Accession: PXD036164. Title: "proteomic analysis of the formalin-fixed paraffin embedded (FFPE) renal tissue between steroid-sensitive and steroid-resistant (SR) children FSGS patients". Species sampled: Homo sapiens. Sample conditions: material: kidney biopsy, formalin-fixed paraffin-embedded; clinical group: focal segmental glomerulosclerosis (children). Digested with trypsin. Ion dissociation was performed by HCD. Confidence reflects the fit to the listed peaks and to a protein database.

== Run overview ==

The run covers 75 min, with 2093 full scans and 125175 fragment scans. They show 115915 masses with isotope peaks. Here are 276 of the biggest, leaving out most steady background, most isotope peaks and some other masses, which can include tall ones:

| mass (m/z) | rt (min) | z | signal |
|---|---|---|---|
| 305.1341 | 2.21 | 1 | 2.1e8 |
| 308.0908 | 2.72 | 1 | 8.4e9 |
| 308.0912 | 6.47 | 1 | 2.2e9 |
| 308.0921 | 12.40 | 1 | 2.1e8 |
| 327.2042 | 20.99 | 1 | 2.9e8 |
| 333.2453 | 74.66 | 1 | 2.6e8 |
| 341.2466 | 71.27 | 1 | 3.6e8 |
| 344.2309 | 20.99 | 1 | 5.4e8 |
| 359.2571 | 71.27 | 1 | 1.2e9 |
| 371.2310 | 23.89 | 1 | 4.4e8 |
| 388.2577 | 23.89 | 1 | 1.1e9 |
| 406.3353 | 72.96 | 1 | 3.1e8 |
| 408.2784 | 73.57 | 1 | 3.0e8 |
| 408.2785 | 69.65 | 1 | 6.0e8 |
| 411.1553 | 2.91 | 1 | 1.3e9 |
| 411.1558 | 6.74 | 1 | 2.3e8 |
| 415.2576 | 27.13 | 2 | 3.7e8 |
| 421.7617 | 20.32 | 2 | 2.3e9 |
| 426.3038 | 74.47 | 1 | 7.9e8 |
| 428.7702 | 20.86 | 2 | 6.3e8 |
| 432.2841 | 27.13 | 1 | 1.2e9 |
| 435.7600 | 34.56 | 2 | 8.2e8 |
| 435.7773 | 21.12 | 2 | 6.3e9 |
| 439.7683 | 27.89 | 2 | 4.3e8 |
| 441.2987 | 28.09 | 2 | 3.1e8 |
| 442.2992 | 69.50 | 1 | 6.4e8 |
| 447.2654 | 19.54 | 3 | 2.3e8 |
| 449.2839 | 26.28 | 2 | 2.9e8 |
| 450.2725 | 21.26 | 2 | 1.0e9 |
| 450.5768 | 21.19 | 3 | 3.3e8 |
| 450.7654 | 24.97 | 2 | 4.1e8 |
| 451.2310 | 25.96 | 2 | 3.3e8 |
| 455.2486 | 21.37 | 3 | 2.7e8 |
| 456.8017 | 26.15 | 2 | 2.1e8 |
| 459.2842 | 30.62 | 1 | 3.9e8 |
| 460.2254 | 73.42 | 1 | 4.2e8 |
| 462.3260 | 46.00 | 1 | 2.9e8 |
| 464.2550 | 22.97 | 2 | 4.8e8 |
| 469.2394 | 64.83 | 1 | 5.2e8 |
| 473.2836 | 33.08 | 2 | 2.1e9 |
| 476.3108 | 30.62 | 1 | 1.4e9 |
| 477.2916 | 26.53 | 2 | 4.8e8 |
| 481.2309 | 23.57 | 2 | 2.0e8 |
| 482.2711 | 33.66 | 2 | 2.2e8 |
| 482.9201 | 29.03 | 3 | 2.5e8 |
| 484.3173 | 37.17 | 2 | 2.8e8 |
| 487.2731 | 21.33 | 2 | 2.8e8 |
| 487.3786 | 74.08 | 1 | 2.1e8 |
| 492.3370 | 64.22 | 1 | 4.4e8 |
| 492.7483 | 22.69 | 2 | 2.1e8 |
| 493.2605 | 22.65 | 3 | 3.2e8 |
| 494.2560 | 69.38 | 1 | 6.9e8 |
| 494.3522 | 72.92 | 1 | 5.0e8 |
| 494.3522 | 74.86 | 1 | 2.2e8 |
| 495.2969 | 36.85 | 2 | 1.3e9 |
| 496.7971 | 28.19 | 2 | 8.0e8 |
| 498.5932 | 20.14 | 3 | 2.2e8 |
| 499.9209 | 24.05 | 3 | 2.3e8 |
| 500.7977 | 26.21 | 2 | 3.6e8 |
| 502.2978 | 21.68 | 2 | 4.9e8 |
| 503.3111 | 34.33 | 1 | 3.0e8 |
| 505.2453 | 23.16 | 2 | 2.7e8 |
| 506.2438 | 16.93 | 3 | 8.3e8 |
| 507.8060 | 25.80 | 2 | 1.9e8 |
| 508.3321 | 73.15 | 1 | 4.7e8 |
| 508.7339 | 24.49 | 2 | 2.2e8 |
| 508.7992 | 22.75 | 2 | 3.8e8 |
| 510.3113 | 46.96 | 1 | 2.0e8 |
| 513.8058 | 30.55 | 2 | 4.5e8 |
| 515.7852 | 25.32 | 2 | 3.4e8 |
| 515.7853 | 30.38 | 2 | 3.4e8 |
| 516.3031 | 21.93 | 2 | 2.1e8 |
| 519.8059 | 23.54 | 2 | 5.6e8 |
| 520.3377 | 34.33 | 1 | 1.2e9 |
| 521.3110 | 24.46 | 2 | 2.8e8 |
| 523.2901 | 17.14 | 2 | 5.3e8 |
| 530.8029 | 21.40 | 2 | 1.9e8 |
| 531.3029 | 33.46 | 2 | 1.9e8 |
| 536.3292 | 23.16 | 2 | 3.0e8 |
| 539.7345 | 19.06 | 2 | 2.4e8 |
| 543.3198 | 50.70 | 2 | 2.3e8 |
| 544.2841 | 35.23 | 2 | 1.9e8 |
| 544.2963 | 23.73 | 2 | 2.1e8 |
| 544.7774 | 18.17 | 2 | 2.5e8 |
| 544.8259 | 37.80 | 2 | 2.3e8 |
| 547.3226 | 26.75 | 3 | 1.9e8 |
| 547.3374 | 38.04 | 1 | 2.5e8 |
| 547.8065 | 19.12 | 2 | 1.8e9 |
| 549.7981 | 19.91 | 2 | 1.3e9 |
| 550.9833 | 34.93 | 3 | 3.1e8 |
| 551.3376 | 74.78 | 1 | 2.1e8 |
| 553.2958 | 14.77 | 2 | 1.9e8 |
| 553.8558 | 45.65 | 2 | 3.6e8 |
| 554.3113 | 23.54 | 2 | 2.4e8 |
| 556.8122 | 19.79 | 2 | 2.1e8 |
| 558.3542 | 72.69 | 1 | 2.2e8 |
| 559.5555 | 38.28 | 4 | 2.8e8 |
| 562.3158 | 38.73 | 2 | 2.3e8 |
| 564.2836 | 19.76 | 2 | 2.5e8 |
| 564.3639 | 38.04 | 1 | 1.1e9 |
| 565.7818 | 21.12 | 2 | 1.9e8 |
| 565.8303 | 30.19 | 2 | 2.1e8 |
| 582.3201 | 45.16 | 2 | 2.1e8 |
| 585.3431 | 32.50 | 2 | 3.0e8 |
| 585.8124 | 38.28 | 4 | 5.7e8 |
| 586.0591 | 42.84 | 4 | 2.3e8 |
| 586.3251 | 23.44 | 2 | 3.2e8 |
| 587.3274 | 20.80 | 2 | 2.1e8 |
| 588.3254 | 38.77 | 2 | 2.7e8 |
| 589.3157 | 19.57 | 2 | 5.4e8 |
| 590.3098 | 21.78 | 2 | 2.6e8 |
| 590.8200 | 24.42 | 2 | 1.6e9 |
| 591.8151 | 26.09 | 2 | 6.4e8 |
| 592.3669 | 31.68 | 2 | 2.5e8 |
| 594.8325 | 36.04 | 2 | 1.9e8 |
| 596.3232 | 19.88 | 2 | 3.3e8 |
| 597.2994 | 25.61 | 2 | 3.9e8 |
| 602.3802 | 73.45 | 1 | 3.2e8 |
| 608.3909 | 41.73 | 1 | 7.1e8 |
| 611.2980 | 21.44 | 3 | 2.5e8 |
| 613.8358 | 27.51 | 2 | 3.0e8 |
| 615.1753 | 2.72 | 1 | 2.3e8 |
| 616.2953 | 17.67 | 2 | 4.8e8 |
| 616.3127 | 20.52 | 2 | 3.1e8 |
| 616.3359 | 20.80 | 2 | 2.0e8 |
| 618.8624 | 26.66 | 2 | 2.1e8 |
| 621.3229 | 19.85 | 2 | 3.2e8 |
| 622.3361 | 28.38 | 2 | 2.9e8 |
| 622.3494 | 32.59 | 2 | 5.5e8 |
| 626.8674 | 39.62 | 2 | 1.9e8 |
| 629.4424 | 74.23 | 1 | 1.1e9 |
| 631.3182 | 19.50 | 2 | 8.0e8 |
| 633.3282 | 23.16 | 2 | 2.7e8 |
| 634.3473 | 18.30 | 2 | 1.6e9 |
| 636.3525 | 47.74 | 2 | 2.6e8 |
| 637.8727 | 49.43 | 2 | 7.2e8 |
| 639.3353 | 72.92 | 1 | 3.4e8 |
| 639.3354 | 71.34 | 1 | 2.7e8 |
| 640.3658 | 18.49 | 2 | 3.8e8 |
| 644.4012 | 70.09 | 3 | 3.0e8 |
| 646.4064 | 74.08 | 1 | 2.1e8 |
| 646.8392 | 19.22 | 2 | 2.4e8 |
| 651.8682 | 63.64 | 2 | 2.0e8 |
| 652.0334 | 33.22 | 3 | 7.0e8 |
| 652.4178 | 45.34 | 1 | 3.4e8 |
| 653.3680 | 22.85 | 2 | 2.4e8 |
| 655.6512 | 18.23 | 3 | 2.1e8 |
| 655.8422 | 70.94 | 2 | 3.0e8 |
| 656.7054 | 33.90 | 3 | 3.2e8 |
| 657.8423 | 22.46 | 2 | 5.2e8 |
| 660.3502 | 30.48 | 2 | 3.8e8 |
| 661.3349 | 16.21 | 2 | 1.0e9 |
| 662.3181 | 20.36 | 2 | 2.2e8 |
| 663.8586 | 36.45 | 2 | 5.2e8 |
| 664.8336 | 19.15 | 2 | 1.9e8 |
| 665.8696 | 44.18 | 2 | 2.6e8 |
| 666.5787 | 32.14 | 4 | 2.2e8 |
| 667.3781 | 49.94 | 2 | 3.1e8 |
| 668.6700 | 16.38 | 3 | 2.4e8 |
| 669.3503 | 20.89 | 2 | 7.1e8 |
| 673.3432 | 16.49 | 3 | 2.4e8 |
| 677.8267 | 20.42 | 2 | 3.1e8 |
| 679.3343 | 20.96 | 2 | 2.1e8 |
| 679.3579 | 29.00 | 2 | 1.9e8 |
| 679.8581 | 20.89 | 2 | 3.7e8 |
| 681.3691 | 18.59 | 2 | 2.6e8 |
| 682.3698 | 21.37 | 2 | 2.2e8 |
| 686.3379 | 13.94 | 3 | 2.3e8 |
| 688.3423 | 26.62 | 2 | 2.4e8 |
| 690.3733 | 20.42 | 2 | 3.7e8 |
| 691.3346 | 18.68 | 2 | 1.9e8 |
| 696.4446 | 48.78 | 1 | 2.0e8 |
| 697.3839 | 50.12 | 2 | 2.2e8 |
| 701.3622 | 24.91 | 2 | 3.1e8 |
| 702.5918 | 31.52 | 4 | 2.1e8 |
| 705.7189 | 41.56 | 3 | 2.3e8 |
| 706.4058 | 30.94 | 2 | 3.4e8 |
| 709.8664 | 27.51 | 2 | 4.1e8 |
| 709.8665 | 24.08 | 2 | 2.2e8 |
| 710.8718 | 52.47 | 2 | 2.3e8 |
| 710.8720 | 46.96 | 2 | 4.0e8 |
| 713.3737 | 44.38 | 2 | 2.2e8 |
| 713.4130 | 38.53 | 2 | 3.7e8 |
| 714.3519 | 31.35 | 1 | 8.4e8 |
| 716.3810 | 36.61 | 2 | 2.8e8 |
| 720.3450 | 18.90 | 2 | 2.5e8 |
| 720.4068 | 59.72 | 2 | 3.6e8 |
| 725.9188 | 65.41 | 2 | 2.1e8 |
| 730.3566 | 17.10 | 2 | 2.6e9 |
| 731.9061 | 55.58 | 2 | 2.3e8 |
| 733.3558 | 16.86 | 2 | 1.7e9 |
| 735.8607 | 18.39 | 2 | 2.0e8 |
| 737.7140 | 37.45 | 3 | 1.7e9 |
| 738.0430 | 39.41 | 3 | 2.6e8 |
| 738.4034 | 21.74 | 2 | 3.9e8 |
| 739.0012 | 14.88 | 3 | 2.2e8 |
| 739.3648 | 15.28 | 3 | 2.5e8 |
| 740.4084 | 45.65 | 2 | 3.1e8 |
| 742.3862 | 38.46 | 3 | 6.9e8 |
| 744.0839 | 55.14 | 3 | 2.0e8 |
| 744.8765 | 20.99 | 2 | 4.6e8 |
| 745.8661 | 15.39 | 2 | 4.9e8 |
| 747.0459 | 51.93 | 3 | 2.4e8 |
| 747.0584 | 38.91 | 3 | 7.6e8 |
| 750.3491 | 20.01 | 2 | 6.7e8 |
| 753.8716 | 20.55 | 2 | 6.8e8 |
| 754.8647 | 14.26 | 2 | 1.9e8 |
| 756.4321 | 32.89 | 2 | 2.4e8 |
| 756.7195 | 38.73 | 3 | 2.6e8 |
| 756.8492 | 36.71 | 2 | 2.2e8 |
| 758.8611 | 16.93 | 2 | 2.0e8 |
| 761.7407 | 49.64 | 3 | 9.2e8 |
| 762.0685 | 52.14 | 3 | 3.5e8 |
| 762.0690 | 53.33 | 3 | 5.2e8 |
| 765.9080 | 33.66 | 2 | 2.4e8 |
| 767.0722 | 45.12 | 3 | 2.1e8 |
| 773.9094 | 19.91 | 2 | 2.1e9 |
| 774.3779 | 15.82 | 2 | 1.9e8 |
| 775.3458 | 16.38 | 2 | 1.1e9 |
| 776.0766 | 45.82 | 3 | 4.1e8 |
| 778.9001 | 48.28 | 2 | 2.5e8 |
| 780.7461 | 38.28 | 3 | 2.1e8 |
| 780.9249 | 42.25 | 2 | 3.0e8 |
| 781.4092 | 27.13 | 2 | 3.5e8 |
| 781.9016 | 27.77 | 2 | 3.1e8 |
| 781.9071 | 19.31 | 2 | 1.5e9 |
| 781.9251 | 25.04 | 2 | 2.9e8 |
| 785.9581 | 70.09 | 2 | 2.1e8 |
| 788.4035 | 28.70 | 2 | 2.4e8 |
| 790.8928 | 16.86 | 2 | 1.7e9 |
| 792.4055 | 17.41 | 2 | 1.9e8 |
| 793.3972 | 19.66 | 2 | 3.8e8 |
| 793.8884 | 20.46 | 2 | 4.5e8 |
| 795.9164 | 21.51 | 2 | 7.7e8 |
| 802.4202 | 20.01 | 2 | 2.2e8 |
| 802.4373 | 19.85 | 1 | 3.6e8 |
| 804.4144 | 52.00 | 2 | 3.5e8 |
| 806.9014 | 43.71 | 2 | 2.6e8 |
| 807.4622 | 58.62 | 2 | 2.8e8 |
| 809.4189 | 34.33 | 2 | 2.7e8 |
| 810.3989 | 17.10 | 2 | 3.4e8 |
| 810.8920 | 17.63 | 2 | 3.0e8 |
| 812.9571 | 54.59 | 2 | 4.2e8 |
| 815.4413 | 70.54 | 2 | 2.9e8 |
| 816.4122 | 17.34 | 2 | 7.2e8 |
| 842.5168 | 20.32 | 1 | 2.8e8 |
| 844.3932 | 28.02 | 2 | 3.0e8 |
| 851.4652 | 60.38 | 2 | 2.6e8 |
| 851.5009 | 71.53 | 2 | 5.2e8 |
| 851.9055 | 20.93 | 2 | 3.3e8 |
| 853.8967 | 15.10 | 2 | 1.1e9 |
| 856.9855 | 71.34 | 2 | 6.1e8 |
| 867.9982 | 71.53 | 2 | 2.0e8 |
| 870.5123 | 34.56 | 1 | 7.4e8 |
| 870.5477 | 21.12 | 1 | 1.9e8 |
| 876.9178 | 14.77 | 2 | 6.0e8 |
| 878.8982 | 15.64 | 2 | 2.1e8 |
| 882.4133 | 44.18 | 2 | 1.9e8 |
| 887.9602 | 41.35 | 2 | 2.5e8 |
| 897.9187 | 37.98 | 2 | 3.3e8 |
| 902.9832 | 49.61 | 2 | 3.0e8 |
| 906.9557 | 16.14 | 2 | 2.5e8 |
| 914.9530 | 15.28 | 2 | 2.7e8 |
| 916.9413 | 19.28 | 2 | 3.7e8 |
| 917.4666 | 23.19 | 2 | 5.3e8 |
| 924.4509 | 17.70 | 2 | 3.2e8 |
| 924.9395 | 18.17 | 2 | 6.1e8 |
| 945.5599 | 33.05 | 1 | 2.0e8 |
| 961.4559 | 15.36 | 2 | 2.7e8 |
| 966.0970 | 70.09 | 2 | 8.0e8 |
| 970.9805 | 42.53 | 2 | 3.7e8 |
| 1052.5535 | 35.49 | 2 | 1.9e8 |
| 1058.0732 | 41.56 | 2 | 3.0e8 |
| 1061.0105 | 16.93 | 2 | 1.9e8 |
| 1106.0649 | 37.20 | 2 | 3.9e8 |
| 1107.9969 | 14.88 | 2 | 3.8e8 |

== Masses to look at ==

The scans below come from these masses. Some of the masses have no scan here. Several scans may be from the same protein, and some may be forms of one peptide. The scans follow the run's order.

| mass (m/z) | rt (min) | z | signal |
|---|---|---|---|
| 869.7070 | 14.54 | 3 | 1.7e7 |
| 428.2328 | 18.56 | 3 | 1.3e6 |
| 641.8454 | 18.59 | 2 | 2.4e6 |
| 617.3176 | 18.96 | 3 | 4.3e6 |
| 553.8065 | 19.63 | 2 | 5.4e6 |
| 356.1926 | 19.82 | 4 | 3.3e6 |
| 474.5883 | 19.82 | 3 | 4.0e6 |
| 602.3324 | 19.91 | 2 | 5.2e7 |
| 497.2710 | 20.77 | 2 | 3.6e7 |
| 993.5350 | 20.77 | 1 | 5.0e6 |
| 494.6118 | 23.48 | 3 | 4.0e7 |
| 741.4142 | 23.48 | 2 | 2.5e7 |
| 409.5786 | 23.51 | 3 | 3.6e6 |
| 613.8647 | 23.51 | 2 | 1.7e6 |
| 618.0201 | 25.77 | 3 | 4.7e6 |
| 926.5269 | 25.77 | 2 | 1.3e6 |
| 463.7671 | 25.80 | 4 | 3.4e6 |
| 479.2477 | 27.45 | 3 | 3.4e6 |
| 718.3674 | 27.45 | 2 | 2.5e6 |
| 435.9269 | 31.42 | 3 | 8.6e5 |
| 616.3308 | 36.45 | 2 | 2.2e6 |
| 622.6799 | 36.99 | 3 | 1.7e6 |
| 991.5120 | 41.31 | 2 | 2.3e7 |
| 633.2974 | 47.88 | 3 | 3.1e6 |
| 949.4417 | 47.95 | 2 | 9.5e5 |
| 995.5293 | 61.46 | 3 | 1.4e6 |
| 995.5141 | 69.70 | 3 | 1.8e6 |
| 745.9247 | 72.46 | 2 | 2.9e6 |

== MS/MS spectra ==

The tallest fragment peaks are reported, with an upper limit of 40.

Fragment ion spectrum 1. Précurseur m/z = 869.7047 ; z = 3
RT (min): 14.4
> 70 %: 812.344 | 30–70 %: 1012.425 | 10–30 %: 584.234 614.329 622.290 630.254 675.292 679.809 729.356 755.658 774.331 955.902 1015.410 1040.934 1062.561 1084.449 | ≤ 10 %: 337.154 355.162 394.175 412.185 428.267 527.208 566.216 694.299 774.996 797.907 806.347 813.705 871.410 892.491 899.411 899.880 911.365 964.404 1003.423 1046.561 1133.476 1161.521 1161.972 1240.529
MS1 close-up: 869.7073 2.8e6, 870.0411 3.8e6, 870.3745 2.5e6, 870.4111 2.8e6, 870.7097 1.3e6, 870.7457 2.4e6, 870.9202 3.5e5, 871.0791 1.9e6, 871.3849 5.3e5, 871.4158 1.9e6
Peak identities: {"y4": 428.267, "y6": 614.329, "y7": 729.356, "y12^2+": 622.290, "y13^2+": 679.809, "y19^2+": 955.902, "y20^2+": 1012.425, "y21^2+": 1040.934, "y22^2+": 1084.449, "b6": 527.208, "b7": 584.234, "b11": 964.404, "y20-H2O^2+": 1003.423, "b7-H2O": 566.216, "int(P[+15.9949]GPS)": 355.162, "int(P[+15.9949]GPSG)": 412.185}
Sequence: GDP[+15.9949]GPSGP[+15.9949]P[+15.9949]GPP[+15.9949]GDDGERGDDGEVGPR (doubtful)
Source protein: Collagen alpha-1(V) chain (COL5A1, P20908), if the peptide is right

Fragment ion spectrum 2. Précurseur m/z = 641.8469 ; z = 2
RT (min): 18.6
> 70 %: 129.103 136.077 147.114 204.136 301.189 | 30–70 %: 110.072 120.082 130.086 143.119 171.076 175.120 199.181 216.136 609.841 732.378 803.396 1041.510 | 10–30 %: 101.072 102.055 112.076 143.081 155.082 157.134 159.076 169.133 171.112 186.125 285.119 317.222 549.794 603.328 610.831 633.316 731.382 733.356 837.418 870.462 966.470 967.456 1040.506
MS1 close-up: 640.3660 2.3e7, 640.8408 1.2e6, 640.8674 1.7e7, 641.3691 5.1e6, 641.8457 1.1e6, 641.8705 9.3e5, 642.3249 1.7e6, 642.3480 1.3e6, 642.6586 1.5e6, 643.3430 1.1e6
Peak identities: {"y1": 147.114, "y2": 204.136, "y3": 317.222, "b5": 603.328, "b7": 803.396, "b8": 966.470, "y1-H2O": 129.103, "y1-NH3": 130.086, "y2-H2O": 186.125, "prec-CH4SO^2+": 609.841, "Imm-E": 102.055, "Imm-Y": 136.077}
Sequence: M[+15.9949]K[+14.0157]EIAEAYLGK (tentative); alternatively M[+15.9949]KE[+14.0157]IAEAYLGK (doubtful); alternatively K[+14.0157]M[+15.9949]EIAEAYLGK (doubtful); alternatively M[+15.9949]KEIAE[+14.0157]AYLGK (doubtful)
Source protein: Heat shock cognate 71 kDa protein (HSPA8, P11142), if the peptide is right

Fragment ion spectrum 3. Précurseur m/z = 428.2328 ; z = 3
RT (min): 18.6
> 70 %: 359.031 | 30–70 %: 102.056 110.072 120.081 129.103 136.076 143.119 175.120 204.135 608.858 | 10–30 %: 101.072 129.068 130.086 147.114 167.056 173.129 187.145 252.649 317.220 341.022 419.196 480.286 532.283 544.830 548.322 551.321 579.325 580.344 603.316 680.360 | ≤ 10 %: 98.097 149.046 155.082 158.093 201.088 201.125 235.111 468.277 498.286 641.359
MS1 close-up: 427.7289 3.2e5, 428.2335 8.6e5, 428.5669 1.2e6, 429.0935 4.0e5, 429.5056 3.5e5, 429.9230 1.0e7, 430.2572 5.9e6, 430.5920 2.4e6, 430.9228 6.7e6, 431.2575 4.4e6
Peak identities: {"y1": 147.114, "y2": 204.135, "y3": 317.220, "y4": 480.286, "y5": 551.321, "y6": 680.360, "b3": 419.196, "b4": 532.283, "b5": 603.316, "y1-H2O": 129.103, "y1-NH3": 130.086, "Imm-E": 102.056, "Imm-Y": 136.076}
Sequence: M[+15.9949]K[+14.0157]EIAEAYLGK (leaning); alternatively M[+15.9949]KE[+14.0157]IAEAYLGK (doubtful)
Positional isomers that this scan does not fully resolve.
Source protein: Heat shock cognate 71 kDa protein (HSPA8, P11142)

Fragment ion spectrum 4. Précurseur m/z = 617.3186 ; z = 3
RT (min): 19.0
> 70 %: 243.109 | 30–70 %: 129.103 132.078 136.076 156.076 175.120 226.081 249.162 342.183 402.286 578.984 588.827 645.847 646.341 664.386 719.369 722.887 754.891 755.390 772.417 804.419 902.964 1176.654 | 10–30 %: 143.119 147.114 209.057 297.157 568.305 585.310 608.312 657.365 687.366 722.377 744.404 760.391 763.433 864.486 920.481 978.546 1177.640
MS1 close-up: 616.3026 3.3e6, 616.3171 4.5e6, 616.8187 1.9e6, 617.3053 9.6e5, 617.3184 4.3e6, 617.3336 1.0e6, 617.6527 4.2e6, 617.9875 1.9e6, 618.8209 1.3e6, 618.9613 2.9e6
Peak identities: {"y1": 175.120, "y3": 402.286, "y5": 664.386, "y7": 864.486, "y8": 978.546, "y10": 1176.654, "y10^2+": 588.827, "y11^2+": 645.847, "y12^2+": 719.369, "y13^2+": 754.891, "y14^2+": 804.419, "b2": 243.109, "b3": 342.183, "y12-CH4SO^2+": 687.366, "y13-CH4SO^2+": 722.887, "y14-CH4SO^2+": 772.417, "b2-NH3": 226.081, "y13^2+ isotope": 755.390}
Sequence: NQVAM[+15.9949]NPTNTVFDAK[+28.0313]R (fairly confident)
Source protein: Heat shock cognate 71 kDa protein (HSPA8, P11142)

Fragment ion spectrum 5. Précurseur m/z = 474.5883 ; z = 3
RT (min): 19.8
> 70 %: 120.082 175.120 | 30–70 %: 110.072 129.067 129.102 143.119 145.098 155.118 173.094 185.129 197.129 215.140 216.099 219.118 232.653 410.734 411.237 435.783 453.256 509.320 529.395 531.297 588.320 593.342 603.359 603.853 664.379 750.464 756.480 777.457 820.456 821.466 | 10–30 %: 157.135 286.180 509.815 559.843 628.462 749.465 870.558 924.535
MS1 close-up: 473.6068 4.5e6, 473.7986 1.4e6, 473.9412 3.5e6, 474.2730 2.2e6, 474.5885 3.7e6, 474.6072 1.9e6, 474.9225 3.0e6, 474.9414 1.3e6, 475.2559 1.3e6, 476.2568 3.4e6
Peak identities: {"y1": 175.120, "y3^2+": 232.653, "y4": 593.342, "y5": 664.379, "y6": 777.457, "y7": 924.535, "y8^2+": 531.297, "y9^2+": 588.320, "a2": 219.118, "Imm-H": 110.072, "Imm-F": 120.082}
Sequence: M[+15.9949]VNHFIAEFK[+14.0157]R (leaning); alternatively M[+15.9949]VNHFIAE[+14.0157]FKR (doubtful)
Positional isomers that this scan does not fully resolve.
Source protein: Heat shock cognate 71 kDa protein (HSPA8, P11142)

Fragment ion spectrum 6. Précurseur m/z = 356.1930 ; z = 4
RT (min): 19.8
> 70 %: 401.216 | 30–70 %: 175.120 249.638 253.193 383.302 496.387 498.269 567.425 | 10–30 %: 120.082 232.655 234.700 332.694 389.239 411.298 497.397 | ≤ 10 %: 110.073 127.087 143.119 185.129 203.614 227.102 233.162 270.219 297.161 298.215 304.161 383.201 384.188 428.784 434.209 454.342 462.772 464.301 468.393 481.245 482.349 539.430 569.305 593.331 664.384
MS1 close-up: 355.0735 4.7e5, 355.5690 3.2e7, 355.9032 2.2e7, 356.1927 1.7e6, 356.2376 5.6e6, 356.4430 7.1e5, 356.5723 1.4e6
Peak identities: {"y1": 175.120, "y3": 464.301, "y3^2+": 232.655, "y5": 664.384, "y5^2+": 332.694, "y6^2+": 389.239, "y7^2+": 462.772, "Imm-H": 110.073, "Imm-F": 120.082}
Sequence: M[+15.9949]VNHFIAEFK[+14.0157]R (fairly confident)
Source protein: Heat shock cognate 71 kDa protein (HSPA8, P11142)

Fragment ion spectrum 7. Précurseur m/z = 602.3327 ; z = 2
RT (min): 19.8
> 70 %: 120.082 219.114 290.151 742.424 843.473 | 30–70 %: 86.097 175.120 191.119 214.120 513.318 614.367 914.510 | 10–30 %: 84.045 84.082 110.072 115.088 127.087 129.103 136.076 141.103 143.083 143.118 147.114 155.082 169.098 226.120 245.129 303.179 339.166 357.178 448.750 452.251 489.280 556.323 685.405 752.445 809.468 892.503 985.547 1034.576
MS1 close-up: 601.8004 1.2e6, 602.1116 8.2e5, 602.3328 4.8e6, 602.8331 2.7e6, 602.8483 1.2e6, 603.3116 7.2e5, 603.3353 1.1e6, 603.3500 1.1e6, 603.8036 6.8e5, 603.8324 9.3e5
Peak identities: {"y1": 175.120, "y3": 303.179, "y5": 513.318, "y6": 614.367, "y7": 685.405, "y8": 742.424, "y9": 843.473, "y10": 914.510, "y11": 985.547, "b2": 219.114, "b3": 290.151, "y10-H2O^2+": 448.750, "a2": 191.119, "int(AA-CO)": 115.088, "int(AA)": 143.083, "int(AAA)": 214.120, "Imm-L/I": 86.097, "Imm-F": 120.082}
Sequence: FAAATGATPIAGR (confident)
Source protein: Small ribosomal subunit protein uS2 (RPSA, P08865) (or a close relative)

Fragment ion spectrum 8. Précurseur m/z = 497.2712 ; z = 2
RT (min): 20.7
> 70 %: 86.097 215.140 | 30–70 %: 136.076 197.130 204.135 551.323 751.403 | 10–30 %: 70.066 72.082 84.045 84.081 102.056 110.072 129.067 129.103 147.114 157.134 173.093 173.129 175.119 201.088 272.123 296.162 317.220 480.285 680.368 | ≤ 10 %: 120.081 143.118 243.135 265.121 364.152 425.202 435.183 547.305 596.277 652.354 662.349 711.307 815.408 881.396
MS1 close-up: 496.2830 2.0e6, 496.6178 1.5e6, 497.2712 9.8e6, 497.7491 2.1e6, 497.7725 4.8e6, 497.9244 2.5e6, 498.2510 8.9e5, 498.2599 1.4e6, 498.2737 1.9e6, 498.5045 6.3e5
Peak identities: {"y1": 147.114, "y2": 204.135, "y3": 317.220, "y4": 480.285, "y5": 551.323, "y6": 680.368, "y7": 751.403, "b2": 243.135, "y1-H2O": 129.103, "y6-H2O": 662.349, "b3-H2O": 296.162, "b4-H2O": 425.202, "a1": 102.056, "a2": 215.140, "int(AE-CO)": 173.093, "int(AE)": 201.088, "int(EAY)": 364.152, "Imm-E-H2O": 84.045, "Imm-K-NH3": 84.081, "Imm-L/I": 86.097, "Imm-Y": 136.076}
Sequence: EIAEAYLGK (confident)
Source protein: Heat shock cognate 71 kDa protein (HSPA8, P11142)

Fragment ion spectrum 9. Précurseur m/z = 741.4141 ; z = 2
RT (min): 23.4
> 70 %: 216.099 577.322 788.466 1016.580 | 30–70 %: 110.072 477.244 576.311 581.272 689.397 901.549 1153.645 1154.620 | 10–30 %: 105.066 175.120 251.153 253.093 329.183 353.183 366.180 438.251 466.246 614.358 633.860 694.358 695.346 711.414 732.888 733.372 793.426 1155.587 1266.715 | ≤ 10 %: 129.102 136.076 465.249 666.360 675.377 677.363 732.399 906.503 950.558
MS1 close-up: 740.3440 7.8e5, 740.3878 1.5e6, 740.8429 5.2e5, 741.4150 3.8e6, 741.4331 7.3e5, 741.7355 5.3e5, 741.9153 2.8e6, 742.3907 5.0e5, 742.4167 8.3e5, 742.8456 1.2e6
Peak identities: {"y1": 175.120, "y5": 477.244, "y6": 576.311, "y7": 689.397, "y8": 788.466, "y9": 901.549, "y10": 1016.580, "y11": 1153.645, "y11^2+": 577.322, "y12": 1266.715, "y12^2+": 633.860, "b2": 216.099, "b3": 329.183, "b4": 466.246, "b5": 581.272, "b6": 694.358, "b7": 793.426, "b8": 906.503, "a4": 438.251, "a6": 666.360, "prec-H2O^2+": 732.399, "prec-NH3^2+": 732.888, "int(IH)": 251.153, "int(HD)": 253.093, "int(IHD)": 366.180, "int(HDIV)": 465.249, "Imm-H": 110.072}
Sequence: SQIHDIVLVGGSTR (confident)
Source protein: Heat shock cognate 71 kDa protein (HSPA8, P11142)

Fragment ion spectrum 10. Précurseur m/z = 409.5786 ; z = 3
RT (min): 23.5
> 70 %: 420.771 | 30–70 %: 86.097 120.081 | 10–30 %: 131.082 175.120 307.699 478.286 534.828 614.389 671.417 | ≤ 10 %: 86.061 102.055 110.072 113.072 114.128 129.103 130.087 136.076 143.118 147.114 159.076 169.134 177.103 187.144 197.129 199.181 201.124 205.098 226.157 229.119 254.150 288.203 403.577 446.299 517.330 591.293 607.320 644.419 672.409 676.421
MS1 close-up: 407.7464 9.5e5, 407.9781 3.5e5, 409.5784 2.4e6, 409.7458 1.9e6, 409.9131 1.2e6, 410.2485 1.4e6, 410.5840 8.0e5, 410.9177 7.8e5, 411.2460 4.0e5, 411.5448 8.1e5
Peak identities: {"y1": 175.120, "y2": 288.203, "y5": 644.419, "y7^2+": 420.771, "y8^2+": 478.286, "y9^2+": 534.828, "b2": 159.076, "b3-H2O": 254.150, "a2": 131.082, "prec-H2O^3+": 403.577, "int(PV-CO)": 169.134, "int(PV)": 197.129, "int(LD-CO)": 201.124, "int(LD)": 229.119, "Imm-L/I": 86.097, "Imm-E": 102.055}
Sequence: GTLDPVEK[+28.0313]ALR (fairly confident)
Source protein: Heat shock cognate 71 kDa protein (HSPA8, P11142)

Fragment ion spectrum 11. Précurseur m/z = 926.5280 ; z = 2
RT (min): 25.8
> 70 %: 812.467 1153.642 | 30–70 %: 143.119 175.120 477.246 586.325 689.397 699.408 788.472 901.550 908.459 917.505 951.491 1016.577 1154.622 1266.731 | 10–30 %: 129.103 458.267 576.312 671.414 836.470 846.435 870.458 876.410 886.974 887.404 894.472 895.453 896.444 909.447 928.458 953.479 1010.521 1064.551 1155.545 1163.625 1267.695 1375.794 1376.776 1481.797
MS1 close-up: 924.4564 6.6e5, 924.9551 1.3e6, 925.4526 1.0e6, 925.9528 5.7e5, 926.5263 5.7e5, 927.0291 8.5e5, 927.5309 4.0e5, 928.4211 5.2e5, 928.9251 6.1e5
Peak identities: none made
Sequence: none found

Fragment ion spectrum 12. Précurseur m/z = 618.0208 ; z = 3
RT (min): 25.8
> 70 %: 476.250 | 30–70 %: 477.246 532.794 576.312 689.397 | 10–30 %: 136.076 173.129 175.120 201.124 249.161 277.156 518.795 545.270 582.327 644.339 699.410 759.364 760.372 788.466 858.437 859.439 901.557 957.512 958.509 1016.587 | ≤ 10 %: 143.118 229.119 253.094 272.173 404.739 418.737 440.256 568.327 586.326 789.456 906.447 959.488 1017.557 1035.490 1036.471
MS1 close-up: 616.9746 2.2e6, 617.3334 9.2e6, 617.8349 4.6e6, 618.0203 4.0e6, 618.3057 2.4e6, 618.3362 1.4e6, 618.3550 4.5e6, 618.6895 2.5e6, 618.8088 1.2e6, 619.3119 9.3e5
Relative to scan 9, this peptide measures about 370.23 Da heavier. Recurring here: scan 9's y1, y5, y6, y7, y8, y9 and y10. Shifted by that mass: scan 9's b2 to 586.326 (b5 here), b3 to 699.410 (b6 here).
Peak identities: {"y1": 175.120, "y5": 477.246, "y6": 576.312, "y7": 689.397, "y8": 788.466, "y9": 901.557, "y10": 1016.587, "b2": 229.119, "b5": 586.326, "b6": 699.410, "b7^2+": 418.737, "b8^2+": 476.250, "b9^2+": 532.794, "b10^2+": 582.327, "b4-H2O": 440.256, "a2": 201.124, "int(HD)": 253.094}
Sequence: LDK[+14.0157]SQIHDIVLVGGSTR (fairly confident)
Source protein: Heat shock cognate 71 kDa protein (HSPA8, P11142)

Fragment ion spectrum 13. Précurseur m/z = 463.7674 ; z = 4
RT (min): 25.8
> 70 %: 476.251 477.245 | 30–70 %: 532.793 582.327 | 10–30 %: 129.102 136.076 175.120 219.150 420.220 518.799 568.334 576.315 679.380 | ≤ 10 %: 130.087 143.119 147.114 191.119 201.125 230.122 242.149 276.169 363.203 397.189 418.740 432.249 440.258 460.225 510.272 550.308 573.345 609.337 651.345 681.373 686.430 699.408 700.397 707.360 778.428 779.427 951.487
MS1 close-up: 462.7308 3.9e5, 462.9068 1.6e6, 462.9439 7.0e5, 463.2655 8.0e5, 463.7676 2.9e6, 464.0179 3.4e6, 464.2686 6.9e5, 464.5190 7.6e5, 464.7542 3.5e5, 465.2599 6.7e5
The same neutral mass as scan 12, at another charge and at about the same time. The peaks in common include scan 12's b6, b7^2+, b8^2+, b9^2+, b10^2+, y1, y5 and y6.
Peak identities: {"y1": 175.120, "y2": 276.169, "y3": 363.203, "y4": 420.220, "y5": 477.245, "y6": 576.315, "b6": 699.408, "b7^2+": 418.740, "b8": 951.487, "b8^2+": 476.251, "b9^2+": 532.793, "b10^2+": 582.327, "y5-NH3": 460.225, "y5-H2O^2+": 230.122, "b4-H2O": 440.258, "a2": 201.125, "int(QI)": 242.149}
Sequence: LDK[+14.0157]SQIHDIVLVGGSTR (leaning); alternatively LD[+14.0157]KSQIHDIVLVGGSTR (doubtful)
Positional isomers that this scan does not fully resolve.
Source protein: Heat shock cognate 71 kDa protein (HSPA8, P11142)

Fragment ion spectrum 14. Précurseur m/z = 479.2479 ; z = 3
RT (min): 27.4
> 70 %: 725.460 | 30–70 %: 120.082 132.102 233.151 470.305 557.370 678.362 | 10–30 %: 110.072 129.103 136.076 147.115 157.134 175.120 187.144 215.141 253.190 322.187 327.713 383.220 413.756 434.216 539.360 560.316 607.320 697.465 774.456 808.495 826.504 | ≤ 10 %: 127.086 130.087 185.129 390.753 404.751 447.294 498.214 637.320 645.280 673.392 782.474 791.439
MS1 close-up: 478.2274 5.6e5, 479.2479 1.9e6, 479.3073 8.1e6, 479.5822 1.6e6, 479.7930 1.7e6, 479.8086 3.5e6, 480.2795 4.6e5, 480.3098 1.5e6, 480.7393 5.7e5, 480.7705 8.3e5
Peak identities: {"y1": 175.120, "y4": 607.320, "y5": 678.362, "y6": 791.439, "b4": 498.214, "b5": 645.280, "b4-CH4SO": 434.216, "Imm-H": 110.072, "Imm-F": 120.082}
Sequence: M[+15.9949]VNHFIAEFK[+27.9949]R (fairly confident)
Source protein: Heat shock cognate 71 kDa protein (HSPA8, P11142)

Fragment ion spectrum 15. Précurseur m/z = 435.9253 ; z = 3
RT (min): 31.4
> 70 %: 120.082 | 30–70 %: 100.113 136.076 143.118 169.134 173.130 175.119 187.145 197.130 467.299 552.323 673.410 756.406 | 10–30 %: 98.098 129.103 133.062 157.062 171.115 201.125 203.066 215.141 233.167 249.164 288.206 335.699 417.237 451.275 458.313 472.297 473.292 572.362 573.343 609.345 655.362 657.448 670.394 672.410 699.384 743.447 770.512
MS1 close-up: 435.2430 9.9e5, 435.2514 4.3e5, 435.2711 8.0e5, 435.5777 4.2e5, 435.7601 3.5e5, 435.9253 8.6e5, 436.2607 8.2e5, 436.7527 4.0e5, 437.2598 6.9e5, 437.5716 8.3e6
Peak identities: {"y1": 175.119, "y5": 657.448, "y6": 770.512, "y7^2+": 467.299, "b2": 203.066, "Imm-Y": 136.076}
Sequence: SDGIYIINLK[+14.0157]R (fairly confident)
Source protein: Small ribosomal subunit protein uS2 (RPSA, P08865) (or a close relative)

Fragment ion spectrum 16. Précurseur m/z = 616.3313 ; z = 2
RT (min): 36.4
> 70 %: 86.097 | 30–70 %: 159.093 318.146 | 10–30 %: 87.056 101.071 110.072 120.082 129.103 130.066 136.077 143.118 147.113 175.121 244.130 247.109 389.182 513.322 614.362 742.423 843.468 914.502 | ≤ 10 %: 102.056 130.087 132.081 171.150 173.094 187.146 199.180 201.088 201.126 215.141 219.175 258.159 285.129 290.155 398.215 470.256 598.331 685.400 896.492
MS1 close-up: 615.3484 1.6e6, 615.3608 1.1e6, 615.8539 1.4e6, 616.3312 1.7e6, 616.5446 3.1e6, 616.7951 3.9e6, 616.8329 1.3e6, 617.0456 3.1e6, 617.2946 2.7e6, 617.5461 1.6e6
Against scan 7, the neutral mass is about 28.00 Da heavier. The peaks in common include scan 7's y1, y5, y6, y7, y8, y9 and y10. Moved by the same mass: that scan's b2 to 247.109, b3 to 318.146.
Peak identities: {"y1": 175.121, "y5": 513.322, "y6": 614.362, "y7": 685.400, "y8": 742.423, "y9": 843.468, "y10": 914.502, "b2": 247.109, "b3": 318.146, "b4": 389.182, "y10-H2O": 896.492, "a3": 290.155, "int(AT)": 173.094, "int(AAT)": 244.130, "Imm-L/I": 86.097, "Imm-F": 120.082}
Sequence: [+27.9949]-FAAATGATPIAGR (fairly confident)
Source protein: Small ribosomal subunit protein uS2 (RPSA, P08865) (or a close relative)

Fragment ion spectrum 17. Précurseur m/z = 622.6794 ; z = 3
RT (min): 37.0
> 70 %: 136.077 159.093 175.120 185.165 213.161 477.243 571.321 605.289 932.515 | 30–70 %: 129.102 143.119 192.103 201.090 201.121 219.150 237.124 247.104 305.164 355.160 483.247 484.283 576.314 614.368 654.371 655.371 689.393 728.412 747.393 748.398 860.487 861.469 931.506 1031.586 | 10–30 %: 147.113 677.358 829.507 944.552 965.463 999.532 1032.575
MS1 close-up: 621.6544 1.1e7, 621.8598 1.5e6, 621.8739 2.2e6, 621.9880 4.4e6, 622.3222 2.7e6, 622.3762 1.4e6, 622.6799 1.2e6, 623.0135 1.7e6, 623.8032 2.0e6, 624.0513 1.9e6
Peak identities: {"y1": 175.120, "y5": 477.243, "y6": 576.314, "y7": 689.393, "b8": 965.463, "b8^2+": 483.247, "y10-NH3": 999.532}
Sequence: [+27.9949]-LDKSQIHDIVLVGGSTR (doubtful); alternatively LDK[+27.9949]SQIHDIVLVGGSTR (doubtful)
Positional isomers that this scan does not fully resolve.
Source protein: Heat shock cognate 71 kDa protein (HSPA8, P11142), if the peptide is right

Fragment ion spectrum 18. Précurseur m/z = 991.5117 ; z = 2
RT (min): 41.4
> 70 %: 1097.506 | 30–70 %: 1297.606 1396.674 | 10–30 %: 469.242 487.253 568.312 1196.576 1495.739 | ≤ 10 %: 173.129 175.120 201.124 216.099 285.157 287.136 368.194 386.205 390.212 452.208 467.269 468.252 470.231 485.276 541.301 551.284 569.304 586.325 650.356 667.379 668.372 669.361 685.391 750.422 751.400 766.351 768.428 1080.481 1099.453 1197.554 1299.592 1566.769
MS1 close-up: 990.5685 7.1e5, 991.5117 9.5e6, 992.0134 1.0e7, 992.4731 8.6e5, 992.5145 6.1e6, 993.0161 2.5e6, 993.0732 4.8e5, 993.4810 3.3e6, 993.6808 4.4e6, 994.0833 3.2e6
Peak identities: {"y1": 175.120, "y3": 390.212, "y6": 766.351, "y9": 1097.506, "y10": 1196.576, "y11": 1297.606, "y12": 1396.674, "b2": 201.124, "b5": 487.253, "b6": 586.325, "b7": 685.391, "y9-NH3": 1080.481, "b5-H2O": 469.242, "b5-NH3": 470.231, "b6-H2O": 568.312, "b6-NH3": 569.304, "b7-H2O": 667.379, "b7-NH3": 668.372, "b8-H2O": 768.428, "a2": 173.129, "int(TN)": 216.099, "int(NAV)": 285.157, "int(TNA)": 287.136, "int(VTNA)": 386.205}
Sequence: TVTNAVVTVPAYFNDSQR (confident)
Source protein: Heat shock cognate 71 kDa protein (HSPA8, P11142)

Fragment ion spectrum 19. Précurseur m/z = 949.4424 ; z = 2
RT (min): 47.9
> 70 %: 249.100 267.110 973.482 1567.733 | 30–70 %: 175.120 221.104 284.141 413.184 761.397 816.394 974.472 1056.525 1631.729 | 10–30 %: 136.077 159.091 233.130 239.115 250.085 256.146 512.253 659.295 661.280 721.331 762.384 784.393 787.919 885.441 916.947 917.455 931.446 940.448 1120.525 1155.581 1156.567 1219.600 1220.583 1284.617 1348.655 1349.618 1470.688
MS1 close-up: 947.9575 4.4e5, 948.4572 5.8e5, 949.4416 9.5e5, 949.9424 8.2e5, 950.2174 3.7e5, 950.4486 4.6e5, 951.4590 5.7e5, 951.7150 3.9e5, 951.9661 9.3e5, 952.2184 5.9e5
Peak identities: {"y1": 175.120, "y5": 761.397, "y7": 973.482, "y8": 1120.525, "y9": 1219.600, "y12": 1631.729, "y12^2+": 816.394, "b2": 267.110, "y8-CH4SO": 1056.525, "b2-H2O": 249.100, "b5-H2O": 661.280, "b11-CH4SO": 1349.618, "a2": 239.115, "int(PW-CO)": 256.146, "int(PW)": 284.141, "int(PWE)": 413.184, "int(PWEV)": 512.253, "Imm-Y": 136.077, "Imm-W": 159.091}
Sequence: EHPWEVM[+15.9949]PDLYFYR (fairly confident)
Source protein: Small ribosomal subunit protein uS2 (RPSA, P08865) (or a close relative)

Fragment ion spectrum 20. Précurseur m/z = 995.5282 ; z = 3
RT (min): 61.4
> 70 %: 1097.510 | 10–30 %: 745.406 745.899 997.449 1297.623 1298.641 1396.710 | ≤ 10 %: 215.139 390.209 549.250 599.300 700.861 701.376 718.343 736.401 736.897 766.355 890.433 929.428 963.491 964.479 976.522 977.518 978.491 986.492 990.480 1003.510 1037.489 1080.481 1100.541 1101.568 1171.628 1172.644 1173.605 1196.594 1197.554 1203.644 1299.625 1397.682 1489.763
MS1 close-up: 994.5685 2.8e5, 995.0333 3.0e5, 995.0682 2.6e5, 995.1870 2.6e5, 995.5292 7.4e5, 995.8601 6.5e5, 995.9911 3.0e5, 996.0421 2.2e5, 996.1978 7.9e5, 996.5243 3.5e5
Peak identities: {"y3": 390.209, "y6": 766.355, "y7": 929.428, "y9": 1097.510, "y9^2+": 549.250, "y10": 1196.594, "y11": 1297.623, "y12": 1396.710, "b11": 1203.644, "b14": 1489.763, "b14^2+": 745.406, "y9-NH3": 1080.481, "b13-H2O^2+": 700.861, "b13-NH3^2+": 701.376, "b14-H2O^2+": 736.401, "b14-NH3^2+": 736.897, "b21-NH3^2+": 1101.568, "a2": 215.139}
Sequence: EIAEAYLGK[+28.0313]TVTNAVVTVPAYFNDSQR (doubtful)
Source protein: Heat shock cognate 71 kDa protein (HSPA8, P11142), if the peptide is right

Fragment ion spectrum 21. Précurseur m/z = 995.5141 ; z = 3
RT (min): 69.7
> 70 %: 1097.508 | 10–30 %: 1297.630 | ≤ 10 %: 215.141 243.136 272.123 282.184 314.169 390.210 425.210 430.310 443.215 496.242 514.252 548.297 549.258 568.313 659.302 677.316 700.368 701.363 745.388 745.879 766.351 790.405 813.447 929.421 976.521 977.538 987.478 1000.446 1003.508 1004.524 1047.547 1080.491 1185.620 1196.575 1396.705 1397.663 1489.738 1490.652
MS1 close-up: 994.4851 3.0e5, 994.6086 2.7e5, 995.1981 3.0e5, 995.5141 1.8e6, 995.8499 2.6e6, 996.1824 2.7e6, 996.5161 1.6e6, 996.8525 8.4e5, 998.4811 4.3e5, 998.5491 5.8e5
Peak identities: none made
Sequence: no peptide assigned

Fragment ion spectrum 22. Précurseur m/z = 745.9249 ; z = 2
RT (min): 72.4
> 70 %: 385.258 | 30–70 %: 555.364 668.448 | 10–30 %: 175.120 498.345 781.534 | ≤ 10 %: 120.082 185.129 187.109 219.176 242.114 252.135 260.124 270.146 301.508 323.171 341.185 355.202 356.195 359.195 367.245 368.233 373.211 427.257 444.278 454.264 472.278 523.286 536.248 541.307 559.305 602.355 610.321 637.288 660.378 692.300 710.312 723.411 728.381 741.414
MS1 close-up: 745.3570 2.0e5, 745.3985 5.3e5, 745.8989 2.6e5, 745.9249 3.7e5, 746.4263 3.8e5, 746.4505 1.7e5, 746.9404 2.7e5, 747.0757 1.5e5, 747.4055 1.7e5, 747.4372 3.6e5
Peak identities: {"y1": 175.120, "y3": 385.258, "y4": 498.345, "y5": 555.364, "y6": 668.448, "y7": 781.534, "b2": 187.109, "b4": 359.195, "b5": 472.278, "b7": 710.312, "y3-H2O": 367.245, "y3-NH3": 368.233, "b3-H2O": 270.146, "b4-H2O": 341.185, "b5-H2O": 454.264, "b7-H2O": 692.300, "int(AL)": 185.129, "int(STA-H2O)": 242.114, "int(STA)": 260.124, "int(STAL)": 373.211}
Sequence: VSTALSC[+47.9847]LLGLPLR (fairly confident)
Source protein: RNA 3'-terminal phosphate cyclase (RTCA, O00442)

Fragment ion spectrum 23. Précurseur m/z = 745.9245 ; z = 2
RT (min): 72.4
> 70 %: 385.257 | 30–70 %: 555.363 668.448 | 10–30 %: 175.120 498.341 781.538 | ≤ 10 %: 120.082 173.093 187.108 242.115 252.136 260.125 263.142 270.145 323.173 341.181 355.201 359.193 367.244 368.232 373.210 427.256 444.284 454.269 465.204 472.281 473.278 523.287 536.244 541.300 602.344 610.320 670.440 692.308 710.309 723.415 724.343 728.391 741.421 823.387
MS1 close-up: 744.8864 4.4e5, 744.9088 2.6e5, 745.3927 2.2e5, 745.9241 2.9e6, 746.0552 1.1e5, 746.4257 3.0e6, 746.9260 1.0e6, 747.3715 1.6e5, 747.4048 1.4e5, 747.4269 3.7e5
Same precursor as scan 22 and at about the same time. The peaks in common include scan 22's b5, b7, y1, y3, y4, y5, y6 and y7.
Peak identities: {"y1": 175.120, "y3": 385.257, "y4": 498.341, "y5": 555.363, "y6": 668.448, "y7": 781.538, "y11^2+": 602.344, "b2": 187.108, "b4": 359.193, "b5": 472.281, "b7": 710.309, "b8": 823.387, "y3-H2O": 367.244, "y3-NH3": 368.232, "b3-H2O": 270.145, "b4-H2O": 341.181, "b5-H2O": 454.269, "b6-H2O": 541.300, "a5": 444.284, "int(TA)": 173.093, "int(STA-H2O)": 242.115, "int(STA)": 260.125, "int(STAL)": 373.210, "int(LSC[+47.9847]L)": 465.204}
Sequence: VSTALSC[+47.9847]LLGLPLR (fairly confident)
Source protein: RNA 3'-terminal phosphate cyclase (RTCA, O00442)

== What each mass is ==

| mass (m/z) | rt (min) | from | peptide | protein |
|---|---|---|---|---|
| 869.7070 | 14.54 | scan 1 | GDP[+15.9949]GPSGP[+15.9949]P[+15.9949]GPP[+15.9949]GDDGERGDDGEVGPR (only a guess) | COL5A1, if the peptide is right |
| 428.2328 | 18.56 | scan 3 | M[+15.9949]K[+14.0157]EIAEAYLGK (site uncertain) | HSPA8 |
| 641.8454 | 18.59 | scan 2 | M[+15.9949]K[+14.0157]EIAEAYLGK (uncertain) | HSPA8, if the peptide is right |
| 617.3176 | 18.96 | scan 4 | NQVAM[+15.9949]NPTNTVFDAK[+28.0313]R | HSPA8 |
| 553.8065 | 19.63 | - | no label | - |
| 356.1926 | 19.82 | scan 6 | M[+15.9949]VNHFIAEFK[+14.0157]R | HSPA8 |
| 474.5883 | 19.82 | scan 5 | M[+15.9949]VNHFIAEFK[+14.0157]R (site uncertain) | HSPA8 |
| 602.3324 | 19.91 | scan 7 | FAAATGATPIAGR | RPSA (or a close relative) |
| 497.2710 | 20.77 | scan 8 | EIAEAYLGK | HSPA8 |
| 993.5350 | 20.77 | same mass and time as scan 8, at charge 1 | EIAEAYLGK | HSPA8 |
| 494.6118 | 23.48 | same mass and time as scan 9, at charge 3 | SQIHDIVLVGGSTR | HSPA8 |
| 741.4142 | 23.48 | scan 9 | SQIHDIVLVGGSTR | HSPA8 |
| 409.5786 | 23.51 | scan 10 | GTLDPVEK[+28.0313]ALR | HSPA8 |
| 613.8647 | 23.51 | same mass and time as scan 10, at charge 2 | GTLDPVEK[+28.0313]ALR | HSPA8 |
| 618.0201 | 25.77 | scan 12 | LDK[+14.0157]SQIHDIVLVGGSTR | HSPA8 |
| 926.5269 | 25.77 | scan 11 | no label | - |
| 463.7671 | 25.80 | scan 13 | LDK[+14.0157]SQIHDIVLVGGSTR (site uncertain) | HSPA8 |
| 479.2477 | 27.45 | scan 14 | M[+15.9949]VNHFIAEFK[+27.9949]R | HSPA8 |
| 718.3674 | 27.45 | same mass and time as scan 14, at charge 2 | M[+15.9949]VNHFIAEFK[+27.9949]R | HSPA8 |
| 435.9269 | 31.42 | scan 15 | SDGIYIINLK[+14.0157]R | RPSA (or a close relative) |
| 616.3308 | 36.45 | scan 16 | [+27.9949]-FAAATGATPIAGR | RPSA (or a close relative) |
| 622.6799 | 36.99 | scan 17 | [+27.9949]-LDKSQIHDIVLVGGSTR (only a guess) | HSPA8, if the peptide is right |
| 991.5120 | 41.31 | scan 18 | TVTNAVVTVPAYFNDSQR | HSPA8 |
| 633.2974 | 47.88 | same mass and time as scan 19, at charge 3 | EHPWEVM[+15.9949]PDLYFYR | RPSA (or a close relative) |
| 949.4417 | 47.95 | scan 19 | EHPWEVM[+15.9949]PDLYFYR | RPSA (or a close relative) |
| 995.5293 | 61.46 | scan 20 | EIAEAYLGK[+28.0313]TVTNAVVTVPAYFNDSQR (only a guess) | HSPA8, if the peptide is right |
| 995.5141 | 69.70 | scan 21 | no label | - |
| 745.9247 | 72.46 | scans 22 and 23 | VSTALSC[+47.9847]LLGLPLR | RTCA |

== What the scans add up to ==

- Scans 3, 4, 5, 6, 8, 9, 10, 12, 13, 14 and 18: 8 peptides of Heat shock cognate 71 kDa protein (HSPA8, P11142). These scans cover residues 57-72, 127-155, 237-247, 312-322 and 326-342 of its 646 residues. Scans 2, 17 and 20 may belong here too.
- Scans 7, 15, 16 and 19: 3 peptides of Small ribosomal subunit protein uS2 (RPSA, P08865). These scans cover residues 43-53, 90-102 and 192-205 of its 295 residues. Each could also come from a close relative.